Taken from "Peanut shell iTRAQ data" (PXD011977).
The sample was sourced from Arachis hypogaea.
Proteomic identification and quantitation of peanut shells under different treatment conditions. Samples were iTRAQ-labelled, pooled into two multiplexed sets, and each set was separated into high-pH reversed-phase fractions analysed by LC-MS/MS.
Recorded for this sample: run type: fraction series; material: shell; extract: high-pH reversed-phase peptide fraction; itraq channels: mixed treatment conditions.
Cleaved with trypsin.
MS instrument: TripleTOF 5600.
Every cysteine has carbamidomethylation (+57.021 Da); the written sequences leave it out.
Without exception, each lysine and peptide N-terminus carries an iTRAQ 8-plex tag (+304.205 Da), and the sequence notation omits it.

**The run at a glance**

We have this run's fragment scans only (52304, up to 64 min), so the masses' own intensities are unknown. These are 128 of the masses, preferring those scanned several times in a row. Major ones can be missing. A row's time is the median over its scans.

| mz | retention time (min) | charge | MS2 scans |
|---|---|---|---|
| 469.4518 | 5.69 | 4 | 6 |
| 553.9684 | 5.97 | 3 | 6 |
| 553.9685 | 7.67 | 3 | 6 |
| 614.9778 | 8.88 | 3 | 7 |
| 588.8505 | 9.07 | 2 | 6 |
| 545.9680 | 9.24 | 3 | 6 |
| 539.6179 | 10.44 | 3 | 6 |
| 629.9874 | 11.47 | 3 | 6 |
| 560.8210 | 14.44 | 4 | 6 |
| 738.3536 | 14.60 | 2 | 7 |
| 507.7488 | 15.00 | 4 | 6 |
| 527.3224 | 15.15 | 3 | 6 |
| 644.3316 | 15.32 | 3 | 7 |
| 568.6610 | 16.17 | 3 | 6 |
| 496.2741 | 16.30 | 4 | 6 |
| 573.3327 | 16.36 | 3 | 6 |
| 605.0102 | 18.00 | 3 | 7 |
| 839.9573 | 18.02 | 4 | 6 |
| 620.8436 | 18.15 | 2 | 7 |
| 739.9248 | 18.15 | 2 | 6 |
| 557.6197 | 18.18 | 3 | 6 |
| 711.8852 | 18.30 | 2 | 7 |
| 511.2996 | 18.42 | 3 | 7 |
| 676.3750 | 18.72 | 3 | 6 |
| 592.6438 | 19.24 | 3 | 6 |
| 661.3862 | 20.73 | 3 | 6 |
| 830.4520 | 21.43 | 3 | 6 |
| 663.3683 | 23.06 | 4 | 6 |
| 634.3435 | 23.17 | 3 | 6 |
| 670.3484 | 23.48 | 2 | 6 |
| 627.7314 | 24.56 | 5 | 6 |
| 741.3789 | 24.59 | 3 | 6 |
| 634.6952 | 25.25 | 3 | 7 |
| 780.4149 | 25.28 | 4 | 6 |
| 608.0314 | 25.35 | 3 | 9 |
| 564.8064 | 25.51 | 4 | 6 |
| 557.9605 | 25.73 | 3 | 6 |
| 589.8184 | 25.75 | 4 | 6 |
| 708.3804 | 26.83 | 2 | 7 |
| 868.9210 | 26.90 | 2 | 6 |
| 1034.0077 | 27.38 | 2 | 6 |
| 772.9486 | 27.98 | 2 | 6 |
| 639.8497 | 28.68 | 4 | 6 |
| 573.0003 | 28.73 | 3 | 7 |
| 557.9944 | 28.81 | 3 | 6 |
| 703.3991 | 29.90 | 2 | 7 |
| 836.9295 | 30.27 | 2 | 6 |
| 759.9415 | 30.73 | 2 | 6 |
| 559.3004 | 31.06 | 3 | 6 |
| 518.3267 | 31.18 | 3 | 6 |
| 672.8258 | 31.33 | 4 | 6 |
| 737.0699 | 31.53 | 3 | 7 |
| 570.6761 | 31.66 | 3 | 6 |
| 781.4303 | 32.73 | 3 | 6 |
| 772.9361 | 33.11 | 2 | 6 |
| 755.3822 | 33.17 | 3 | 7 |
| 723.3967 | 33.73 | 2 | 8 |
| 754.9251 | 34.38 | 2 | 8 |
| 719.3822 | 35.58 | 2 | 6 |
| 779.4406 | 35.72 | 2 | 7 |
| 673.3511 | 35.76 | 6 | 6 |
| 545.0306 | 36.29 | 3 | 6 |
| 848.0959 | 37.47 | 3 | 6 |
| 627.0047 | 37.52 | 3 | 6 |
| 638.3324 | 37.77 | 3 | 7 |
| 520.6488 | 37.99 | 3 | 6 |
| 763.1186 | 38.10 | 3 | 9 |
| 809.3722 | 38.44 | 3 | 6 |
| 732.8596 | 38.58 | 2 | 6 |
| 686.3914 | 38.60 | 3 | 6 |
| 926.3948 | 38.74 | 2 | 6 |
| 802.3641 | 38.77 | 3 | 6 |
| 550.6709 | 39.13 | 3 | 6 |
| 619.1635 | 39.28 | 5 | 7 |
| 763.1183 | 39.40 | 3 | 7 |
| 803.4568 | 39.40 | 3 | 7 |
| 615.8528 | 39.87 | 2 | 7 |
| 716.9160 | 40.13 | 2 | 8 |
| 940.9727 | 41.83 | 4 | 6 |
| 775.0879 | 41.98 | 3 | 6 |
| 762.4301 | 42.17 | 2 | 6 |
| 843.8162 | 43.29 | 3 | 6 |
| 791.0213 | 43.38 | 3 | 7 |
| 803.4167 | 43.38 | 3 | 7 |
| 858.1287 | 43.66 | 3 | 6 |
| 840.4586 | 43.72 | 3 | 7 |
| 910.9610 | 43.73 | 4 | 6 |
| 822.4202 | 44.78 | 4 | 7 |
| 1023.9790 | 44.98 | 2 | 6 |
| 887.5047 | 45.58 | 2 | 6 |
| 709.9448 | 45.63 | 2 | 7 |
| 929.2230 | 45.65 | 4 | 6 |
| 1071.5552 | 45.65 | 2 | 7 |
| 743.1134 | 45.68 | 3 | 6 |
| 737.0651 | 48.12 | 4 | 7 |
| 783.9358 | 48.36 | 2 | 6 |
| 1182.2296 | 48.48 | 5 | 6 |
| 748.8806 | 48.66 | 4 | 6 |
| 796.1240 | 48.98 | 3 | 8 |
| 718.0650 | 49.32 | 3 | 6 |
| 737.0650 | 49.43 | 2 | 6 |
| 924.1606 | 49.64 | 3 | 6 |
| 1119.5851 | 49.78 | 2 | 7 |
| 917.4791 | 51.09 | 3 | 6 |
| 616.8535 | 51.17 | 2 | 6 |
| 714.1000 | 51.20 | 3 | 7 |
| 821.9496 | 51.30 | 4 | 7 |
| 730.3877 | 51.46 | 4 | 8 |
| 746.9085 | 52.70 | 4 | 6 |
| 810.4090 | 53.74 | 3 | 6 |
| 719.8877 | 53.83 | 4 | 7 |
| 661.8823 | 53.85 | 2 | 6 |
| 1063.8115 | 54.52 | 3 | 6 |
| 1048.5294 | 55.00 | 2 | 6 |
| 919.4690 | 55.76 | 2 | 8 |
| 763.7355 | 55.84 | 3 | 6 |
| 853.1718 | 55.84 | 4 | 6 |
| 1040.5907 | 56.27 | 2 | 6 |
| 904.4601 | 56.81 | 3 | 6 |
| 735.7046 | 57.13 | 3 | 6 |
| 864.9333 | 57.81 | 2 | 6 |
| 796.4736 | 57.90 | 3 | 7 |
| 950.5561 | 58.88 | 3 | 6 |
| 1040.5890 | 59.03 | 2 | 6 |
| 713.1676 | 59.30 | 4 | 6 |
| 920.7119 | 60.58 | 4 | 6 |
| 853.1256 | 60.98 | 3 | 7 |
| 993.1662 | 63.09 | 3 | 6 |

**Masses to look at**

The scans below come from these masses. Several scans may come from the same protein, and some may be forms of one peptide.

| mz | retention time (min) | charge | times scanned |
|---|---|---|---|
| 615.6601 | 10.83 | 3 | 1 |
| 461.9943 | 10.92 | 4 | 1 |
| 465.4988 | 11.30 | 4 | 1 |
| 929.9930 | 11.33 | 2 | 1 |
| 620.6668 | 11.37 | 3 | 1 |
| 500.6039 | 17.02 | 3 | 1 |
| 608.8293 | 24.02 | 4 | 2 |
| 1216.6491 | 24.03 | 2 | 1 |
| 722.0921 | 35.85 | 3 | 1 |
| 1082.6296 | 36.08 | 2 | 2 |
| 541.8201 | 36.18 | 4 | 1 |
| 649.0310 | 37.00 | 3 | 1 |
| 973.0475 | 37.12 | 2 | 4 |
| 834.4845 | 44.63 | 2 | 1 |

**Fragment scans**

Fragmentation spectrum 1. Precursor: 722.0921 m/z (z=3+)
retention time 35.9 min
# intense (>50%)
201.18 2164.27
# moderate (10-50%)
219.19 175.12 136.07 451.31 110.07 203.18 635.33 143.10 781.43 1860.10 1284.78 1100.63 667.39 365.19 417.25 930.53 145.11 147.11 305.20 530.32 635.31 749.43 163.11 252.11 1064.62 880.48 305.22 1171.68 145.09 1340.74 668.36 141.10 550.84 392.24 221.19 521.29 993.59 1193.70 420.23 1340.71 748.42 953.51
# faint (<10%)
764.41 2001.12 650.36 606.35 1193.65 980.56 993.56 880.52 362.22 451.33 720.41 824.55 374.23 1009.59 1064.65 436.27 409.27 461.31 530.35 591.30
Interpreted peaks: 110.07 Imm-H, 175.12 y1, 365.19 int NHL, 417.25 y3, 530.32 y4, 550.84 b4(2+), 650.36 y5-17, 667.39 y5, 764.41 y6-17, 781.43 y6, 824.55 b2, 880.48 y7, 993.59 y8, 1064.62 y9, 1171.68 b5, 1193.65 y10, 1284.78 b6, 1340.74 y11, 2164.27 precursor
Leading candidate: SKFEALVNHLIER - 0.99
From: Heat shock 70 kDa protein, mitochondrial (Ahy_A10g050887, A0A445BAR6)

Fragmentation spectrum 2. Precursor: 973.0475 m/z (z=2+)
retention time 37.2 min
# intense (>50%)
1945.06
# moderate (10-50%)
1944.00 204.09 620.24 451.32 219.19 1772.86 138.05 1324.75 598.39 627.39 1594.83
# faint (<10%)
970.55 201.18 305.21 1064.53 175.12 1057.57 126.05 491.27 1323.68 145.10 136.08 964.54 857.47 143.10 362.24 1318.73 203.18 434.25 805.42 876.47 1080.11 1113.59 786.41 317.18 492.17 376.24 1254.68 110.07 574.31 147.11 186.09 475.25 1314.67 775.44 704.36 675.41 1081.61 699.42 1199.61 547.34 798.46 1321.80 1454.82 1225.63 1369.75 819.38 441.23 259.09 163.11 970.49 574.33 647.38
Interpreted peaks: 175.12 y1, 362.24 b1, 491.27 b2, 627.39 y5, 775.44 b5, 964.54 precursor-17(2+), 970.55 y8, 1057.57 y9, 1318.73 b10, 1454.82 y13
Leading candidate: GEGVQLSTLEPLLER - 0.75 or none of these - 0.25
From: Heat shock 70 kDa protein, mitochondrial (Ahy_A10g050887, A0A445BAR6), if the peptide is right

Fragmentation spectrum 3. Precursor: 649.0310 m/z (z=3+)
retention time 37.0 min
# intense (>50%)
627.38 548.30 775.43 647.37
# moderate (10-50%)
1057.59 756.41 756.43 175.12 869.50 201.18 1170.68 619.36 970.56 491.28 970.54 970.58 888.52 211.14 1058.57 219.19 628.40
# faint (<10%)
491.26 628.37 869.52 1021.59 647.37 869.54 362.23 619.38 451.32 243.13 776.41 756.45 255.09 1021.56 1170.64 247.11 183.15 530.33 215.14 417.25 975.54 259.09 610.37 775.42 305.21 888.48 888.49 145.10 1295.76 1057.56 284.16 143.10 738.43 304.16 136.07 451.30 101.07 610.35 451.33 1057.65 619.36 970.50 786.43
Interpreted peaks: 175.12 y1, 211.14 int PL, 215.14 int TL, 243.13 int LE, 304.16 y2, 362.23 b1, 417.25 y3, 491.28 b2, 530.33 y4, 548.30 b3, 610.35 y5-17, 627.38 y5, 647.37 b4, 738.43 y6-18, 756.43 y6, 775.43 b5, 869.52 y7, 888.52 b6, 970.56 y8, 975.54 b7, 1057.59 y9, 1058.57 b8-18, 1170.68 y10
Leading candidate: GEGVQLSTLEPLLER - 0.99
From: Heat shock 70 kDa protein, mitochondrial (Ahy_A10g050887, A0A445BAR6)

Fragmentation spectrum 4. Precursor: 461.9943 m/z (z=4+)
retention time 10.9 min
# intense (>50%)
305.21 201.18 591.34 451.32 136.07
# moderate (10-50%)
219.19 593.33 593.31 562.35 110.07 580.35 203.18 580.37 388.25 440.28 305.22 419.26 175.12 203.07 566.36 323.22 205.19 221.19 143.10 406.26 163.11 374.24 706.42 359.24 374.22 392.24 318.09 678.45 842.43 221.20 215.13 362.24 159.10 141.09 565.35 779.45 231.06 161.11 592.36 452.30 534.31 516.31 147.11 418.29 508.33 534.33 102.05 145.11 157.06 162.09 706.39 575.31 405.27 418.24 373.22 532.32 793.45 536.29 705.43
Interpreted peaks: 102.05 Imm-E, 305.21 whole tag, 392.24 b1, 451.32 y1, 536.29 b3, 562.35 y2-18, 575.31 b4-18, 580.35 y2, 593.31 b4, 706.39 b5, 793.45 b6
Leading candidate: SSGGLSDDEIEK - 0.90
From: a variant or close relative of Heat shock 70 kDa protein, mitochondrial (Ahy_A10g050887, A0A445BAR6)

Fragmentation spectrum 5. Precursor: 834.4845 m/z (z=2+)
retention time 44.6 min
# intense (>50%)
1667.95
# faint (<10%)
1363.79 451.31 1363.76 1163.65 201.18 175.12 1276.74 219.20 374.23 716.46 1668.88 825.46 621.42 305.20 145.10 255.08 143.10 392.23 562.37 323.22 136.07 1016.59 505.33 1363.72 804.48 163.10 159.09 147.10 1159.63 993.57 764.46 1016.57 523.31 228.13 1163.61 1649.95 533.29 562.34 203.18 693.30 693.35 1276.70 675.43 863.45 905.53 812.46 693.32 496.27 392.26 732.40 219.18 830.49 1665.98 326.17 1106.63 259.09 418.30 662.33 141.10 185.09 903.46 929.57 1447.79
Interpreted peaks: 175.12 y1, 505.33 b2, 675.43 b4, 804.48 b5, 905.53 b6, 1106.63 y10, 1163.65 y11, 1276.74 y12
Leading candidate: SLGIETLGGIFTR - 0.85 or none of these - 0.15
From: Heat shock 70 kDa protein, mitochondrial (Ahy_A10g050887, A0A445BAR6)

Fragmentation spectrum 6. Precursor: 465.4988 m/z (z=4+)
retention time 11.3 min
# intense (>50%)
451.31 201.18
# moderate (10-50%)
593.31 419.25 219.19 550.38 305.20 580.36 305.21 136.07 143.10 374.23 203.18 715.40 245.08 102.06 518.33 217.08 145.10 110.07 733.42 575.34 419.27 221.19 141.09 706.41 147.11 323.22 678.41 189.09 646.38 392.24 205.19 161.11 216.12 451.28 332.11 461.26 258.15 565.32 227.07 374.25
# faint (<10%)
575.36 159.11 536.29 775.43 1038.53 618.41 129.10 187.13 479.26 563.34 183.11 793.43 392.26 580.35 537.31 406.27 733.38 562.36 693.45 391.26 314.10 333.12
Interpreted peaks: 102.06 Imm-E, 305.21 whole tag, 392.24 b1, 451.28 a2, 451.31 y1, 461.26 b2-18, 479.26 b2, 536.29 b3, 563.34 y2-17, 565.32 a4, 580.36 y2, 593.31 b4, 678.41 a5, 693.45 y3, 706.41 b5, 775.43 b6-18, 793.43 b6
Leading candidate: SSGGLSEDEIEK - 0.99
From: Heat shock 70 kDa protein, mitochondrial (Ahy_A10g050887, A0A445BAR6)

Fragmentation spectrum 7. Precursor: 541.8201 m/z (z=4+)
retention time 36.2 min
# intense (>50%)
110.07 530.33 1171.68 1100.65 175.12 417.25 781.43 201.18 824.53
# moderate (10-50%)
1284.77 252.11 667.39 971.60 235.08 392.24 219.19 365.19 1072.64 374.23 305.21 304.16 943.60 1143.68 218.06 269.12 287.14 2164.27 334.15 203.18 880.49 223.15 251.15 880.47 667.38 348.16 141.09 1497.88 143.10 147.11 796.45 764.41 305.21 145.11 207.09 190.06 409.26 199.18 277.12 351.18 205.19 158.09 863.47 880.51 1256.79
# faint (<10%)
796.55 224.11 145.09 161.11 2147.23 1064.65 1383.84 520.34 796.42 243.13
Same neutral mass as scan 1, in a different charge state and at about the same time. Recurring here: scan 1's b5, b6, y1, y3, y4, y5, y6 and y7.
Interpreted peaks: 110.07 Imm-H, 158.09 y1-17, 175.12 y1, 223.15 int HL-28, 224.11 int NH-28, 243.13 int IE, 251.15 int HL, 252.11 int NH, 277.12 int FE, 287.14 y2-17, 304.16 y2, 305.21 whole tag, 365.19 int NHL, 392.24 b1, 417.25 y3, 530.33 y4, 667.39 y5, 764.41 y6-17, 781.43 y6, 796.55 a2, 824.53 b2, 863.47 y7-17, 880.49 y7, 943.60 a3, 971.60 b3, 1100.65 b4, 1171.68 b5, 1284.77 b6, 1383.84 b7, 1497.88 b8, 2164.27 precursor
Leading candidate: SKFEALVNHLIER - 0.99
From: Heat shock 70 kDa protein, mitochondrial (Ahy_A10g050887, A0A445BAR6)

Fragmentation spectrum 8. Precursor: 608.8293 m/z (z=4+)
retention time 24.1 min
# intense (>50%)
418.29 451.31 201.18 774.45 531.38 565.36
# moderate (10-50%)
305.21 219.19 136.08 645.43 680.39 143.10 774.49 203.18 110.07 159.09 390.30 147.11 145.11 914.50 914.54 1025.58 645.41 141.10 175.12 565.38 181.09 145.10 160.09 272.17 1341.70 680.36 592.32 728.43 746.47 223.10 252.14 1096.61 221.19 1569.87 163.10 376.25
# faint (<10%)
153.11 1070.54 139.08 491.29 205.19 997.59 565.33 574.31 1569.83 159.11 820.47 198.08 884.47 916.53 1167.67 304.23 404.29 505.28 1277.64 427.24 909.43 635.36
Interpreted peaks: 136.08 Imm-Y, 390.30 a1, 418.29 b1, 451.31 y1, 531.38 b2, 565.36 y2, 645.43 b3, 680.39 y3, 746.47 a4, 774.45 b4, 1025.58 b7-18, 1070.54 y7-64, 1096.61 b8-18, 1167.67 b9-18
Leading candidate: IINEPTAAALSYGM[Oxidation]N[Deamidated]NK - 0.80 or none of these - 0.20
From: Heat shock 70 kDa protein, mitochondrial (Ahy_A10g050887, A0A445BAR6), if the peptide is right

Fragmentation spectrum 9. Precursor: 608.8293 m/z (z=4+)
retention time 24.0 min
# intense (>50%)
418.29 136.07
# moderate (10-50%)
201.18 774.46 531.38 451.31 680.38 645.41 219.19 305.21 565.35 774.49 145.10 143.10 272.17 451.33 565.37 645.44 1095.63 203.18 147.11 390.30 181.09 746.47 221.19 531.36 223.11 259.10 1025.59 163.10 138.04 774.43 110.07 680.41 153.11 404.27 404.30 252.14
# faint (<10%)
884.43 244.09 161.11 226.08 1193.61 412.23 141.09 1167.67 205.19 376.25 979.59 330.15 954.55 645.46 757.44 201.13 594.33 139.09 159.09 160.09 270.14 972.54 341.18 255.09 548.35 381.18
Interpreted peaks: 136.07 Imm-Y, 270.14 int PTA, 305.21 whole tag, 341.18 int PTAA, 390.30 a1, 418.29 b1, 451.31 y1, 531.38 b2, 565.35 y2, 645.41 b3, 680.38 y3, 757.44 b4-17, 774.46 b4, 884.43 y5, 954.55 b6-18, 972.54 b6, 1025.59 b7-18, 1167.67 b9-18
Leading candidate: IINEPTAAALSYGM[Oxidation]N[Deamidated]NK - 0.85 or IINEPTAAALSYGM[Oxidation]NN[Deamidated]K - 0.05
From: Heat shock 70 kDa protein, mitochondrial (Ahy_A10g050887, A0A445BAR6)

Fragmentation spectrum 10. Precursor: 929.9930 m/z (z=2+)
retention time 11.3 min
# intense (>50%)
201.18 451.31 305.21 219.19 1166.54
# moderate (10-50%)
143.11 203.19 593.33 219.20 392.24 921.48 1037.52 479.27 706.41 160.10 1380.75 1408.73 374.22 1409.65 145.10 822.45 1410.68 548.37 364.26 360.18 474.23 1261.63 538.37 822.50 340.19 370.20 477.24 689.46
The same neutral mass as scan 6, at another charge and at about the same time. The peaks in common include that scan's b1, b2, b5 and y1.
Interpreted peaks: 305.21 whole tag, 392.24 b1, 451.31 y1, 479.27 b2, 593.33 b4, 706.41 b5, 822.50 y4, 921.48 precursor-17(2+), 1037.52 b8, 1166.54 b9, 1261.63 b10-18
Leading candidate: SSGGLSEDEIEK - 0.99
From: Heat shock 70 kDa protein, mitochondrial (Ahy_A10g050887, A0A445BAR6)

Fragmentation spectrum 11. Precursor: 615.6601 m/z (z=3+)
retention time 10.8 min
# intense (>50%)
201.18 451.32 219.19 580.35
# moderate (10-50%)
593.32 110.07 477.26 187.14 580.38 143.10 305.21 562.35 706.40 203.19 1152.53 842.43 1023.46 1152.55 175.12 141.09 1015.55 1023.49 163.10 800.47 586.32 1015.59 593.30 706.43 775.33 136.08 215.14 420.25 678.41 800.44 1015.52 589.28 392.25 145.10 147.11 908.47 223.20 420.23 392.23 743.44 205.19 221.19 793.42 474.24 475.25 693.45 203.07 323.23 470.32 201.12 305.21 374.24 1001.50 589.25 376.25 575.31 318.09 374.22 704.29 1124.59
Same neutral mass as scan 4, in a different charge state and at about the same time. Recurring here: that scan's b1, b4, b5, y1 and y2.
Interpreted peaks: 305.21 whole tag, 318.09 int SDD, 392.25 b1, 451.32 y1, 562.35 y2-18, 575.31 b4-18, 580.35 y2, 593.32 b4, 678.41 a5, 693.45 y3, 706.40 b5, 793.42 b6, 908.47 b7, 1023.49 b8, 1152.53 b9
Leading candidate: SSGGLSDDEIEK - 0.99
From: a variant or close relative of Heat shock 70 kDa protein, mitochondrial (Ahy_A10g050887, A0A445BAR6)

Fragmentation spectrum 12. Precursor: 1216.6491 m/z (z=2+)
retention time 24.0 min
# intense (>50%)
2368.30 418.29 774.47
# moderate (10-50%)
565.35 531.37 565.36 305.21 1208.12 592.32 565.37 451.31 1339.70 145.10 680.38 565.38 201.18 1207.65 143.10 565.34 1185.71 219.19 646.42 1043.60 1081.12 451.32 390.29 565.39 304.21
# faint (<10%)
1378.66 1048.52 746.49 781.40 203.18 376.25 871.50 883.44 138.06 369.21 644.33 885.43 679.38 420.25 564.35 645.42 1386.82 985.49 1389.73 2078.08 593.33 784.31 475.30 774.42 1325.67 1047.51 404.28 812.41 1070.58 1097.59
The same neutral mass as scan 9, at another charge and at about the same time. Recurring here: that scan's b1, b2, b4, y1, y2 and y3.
Interpreted peaks: 418.29 b1, 451.32 y1, 531.37 b2, 565.36 y2, 645.42 b3, 680.38 y3, 774.47 b4, 781.40 y12(2+), 885.43 y14-18(2+), 1043.60 b7, 1047.51 y6, 1207.65 precursor-18(2+), 1208.12 precursor-17(2+)
Leading candidate: IINEPTAAALSYGM[Oxidation]N[Deamidated]NK - 0.95
From: Heat shock 70 kDa protein, mitochondrial (Ahy_A10g050887, A0A445BAR6)

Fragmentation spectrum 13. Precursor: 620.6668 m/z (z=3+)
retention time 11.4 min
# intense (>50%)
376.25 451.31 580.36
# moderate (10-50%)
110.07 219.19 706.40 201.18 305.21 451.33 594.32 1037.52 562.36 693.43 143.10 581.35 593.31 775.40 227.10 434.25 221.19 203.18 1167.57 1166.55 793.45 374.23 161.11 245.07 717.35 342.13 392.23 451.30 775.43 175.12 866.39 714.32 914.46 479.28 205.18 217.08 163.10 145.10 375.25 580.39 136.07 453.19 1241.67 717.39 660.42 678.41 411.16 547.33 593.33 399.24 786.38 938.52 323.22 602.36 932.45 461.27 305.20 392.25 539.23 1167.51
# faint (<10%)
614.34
Interpreted peaks: 305.21 whole tag, 392.25 b1, 451.31 y1, 461.27 b2-18, 479.28 b2, 562.36 y2-18, 580.36 y2, 614.34 precursor-18(3+), 678.41 a5, 693.43 y3, 706.40 b5, 775.43 b6-18, 793.45 b6, 1037.52 b8, 1166.55 b9
Leading candidate: SSGGLSEDEIEK at M+1 - 0.99
From: Heat shock 70 kDa protein, mitochondrial (Ahy_A10g050887, A0A445BAR6)

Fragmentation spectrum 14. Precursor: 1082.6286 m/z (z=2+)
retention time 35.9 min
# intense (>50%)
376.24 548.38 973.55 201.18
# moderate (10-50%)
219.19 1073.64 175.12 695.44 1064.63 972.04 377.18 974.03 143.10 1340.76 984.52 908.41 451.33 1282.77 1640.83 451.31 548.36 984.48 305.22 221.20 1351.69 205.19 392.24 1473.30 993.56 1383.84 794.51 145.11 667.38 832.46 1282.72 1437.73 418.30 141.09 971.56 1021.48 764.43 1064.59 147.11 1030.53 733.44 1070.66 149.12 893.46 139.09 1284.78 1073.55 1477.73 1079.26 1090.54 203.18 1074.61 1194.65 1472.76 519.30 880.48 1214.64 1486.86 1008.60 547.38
The same neutral mass as scan 7, in a different charge state and at about the same time. The peaks in common include scan 7's b1, b6, b7, y1, y5 and y7.
Interpreted peaks: 175.12 y1, 392.24 b1, 667.38 y5, 880.48 y7, 1064.63 y9, 1073.64 precursor-18(2+), 1284.78 b6, 1340.76 y11, 1383.84 b7
Leading candidate: SKFEALVNHLIER - 0.90
From: Heat shock 70 kDa protein, mitochondrial (Ahy_A10g050887, A0A445BAR6)

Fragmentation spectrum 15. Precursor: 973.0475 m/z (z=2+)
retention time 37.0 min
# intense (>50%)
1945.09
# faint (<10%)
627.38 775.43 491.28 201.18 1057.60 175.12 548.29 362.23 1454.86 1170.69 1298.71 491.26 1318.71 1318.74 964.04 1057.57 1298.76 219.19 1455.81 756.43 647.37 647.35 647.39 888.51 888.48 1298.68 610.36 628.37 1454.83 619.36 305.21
The same neutral mass as scan 3, in a different charge state and at about the same time. The peaks in common include that scan's b4, b5, b6, y1, y5, y6, y9 and y10.
Interpreted peaks: 175.12 y1, 362.23 b1, 491.28 b2, 548.29 b3, 610.36 y5-17, 627.38 y5, 647.37 b4, 756.43 y6, 775.43 b5, 888.51 b6, 964.04 precursor-18(2+), 1057.60 y9, 1170.69 y10, 1298.71 y11, 1318.71 b10, 1454.83 y13, 1945.09 precursor
Leading candidate: GEGVQLSTLEPLLER - 0.99
From: Heat shock 70 kDa protein, mitochondrial (Ahy_A10g050887, A0A445BAR6)

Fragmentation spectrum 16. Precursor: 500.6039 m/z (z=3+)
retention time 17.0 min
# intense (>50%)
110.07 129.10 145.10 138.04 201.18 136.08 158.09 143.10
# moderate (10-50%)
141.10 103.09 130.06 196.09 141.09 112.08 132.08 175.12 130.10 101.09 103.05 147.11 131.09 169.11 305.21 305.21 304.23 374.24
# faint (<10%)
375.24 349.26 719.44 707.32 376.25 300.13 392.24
Interpreted peaks: none
Leading candidate: no confident match

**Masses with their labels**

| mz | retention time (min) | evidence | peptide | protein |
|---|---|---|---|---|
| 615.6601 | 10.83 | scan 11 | SSGGLSDDEIEK | a variant or close relative of Heat shock 70 kDa protein, mitochondrial (A0A445BAR6) |
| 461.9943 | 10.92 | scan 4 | SSGGLSDDEIEK | a variant or close relative of Heat shock 70 kDa protein, mitochondrial (A0A445BAR6) |
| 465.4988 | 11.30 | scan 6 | SSGGLSEDEIEK | Heat shock 70 kDa protein, mitochondrial (A0A445BAR6) |
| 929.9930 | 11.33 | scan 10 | SSGGLSEDEIEK | Heat shock 70 kDa protein, mitochondrial (A0A445BAR6) |
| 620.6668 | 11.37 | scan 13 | SSGGLSEDEIEK at M+1 | Heat shock 70 kDa protein, mitochondrial (A0A445BAR6) |
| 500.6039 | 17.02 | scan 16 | unlabelled | - |
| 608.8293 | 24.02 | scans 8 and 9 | IINEPTAAALSYGM[Oxidation]N[Deamidated]NK (site uncertain) | Heat shock 70 kDa protein, mitochondrial (A0A445BAR6) |
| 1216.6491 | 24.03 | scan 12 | IINEPTAAALSYGM[Oxidation]N[Deamidated]NK | Heat shock 70 kDa protein, mitochondrial (A0A445BAR6) |
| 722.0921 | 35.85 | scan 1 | SKFEALVNHLIER | Heat shock 70 kDa protein, mitochondrial (A0A445BAR6) |
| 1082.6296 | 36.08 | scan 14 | SKFEALVNHLIER | Heat shock 70 kDa protein, mitochondrial (A0A445BAR6) |
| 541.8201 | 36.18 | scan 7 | SKFEALVNHLIER | Heat shock 70 kDa protein, mitochondrial (A0A445BAR6) |
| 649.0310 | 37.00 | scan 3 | GEGVQLSTLEPLLER | Heat shock 70 kDa protein, mitochondrial (A0A445BAR6) |
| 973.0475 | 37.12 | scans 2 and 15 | GEGVQLSTLEPLLER | Heat shock 70 kDa protein, mitochondrial (A0A445BAR6) |
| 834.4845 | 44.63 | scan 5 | SLGIETLGGIFTR | Heat shock 70 kDa protein, mitochondrial (A0A445BAR6) |

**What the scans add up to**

- Scans 1, 3, 4, 5, 6, 7, 9, 10, 11, 12, 13, 14 and 15: 6 peptides of Heat shock 70 kDa protein, mitochondrial (Ahy_A10g050887, A0A445BAR6) or of its close relatives. Scans 2 and 8 may belong here too.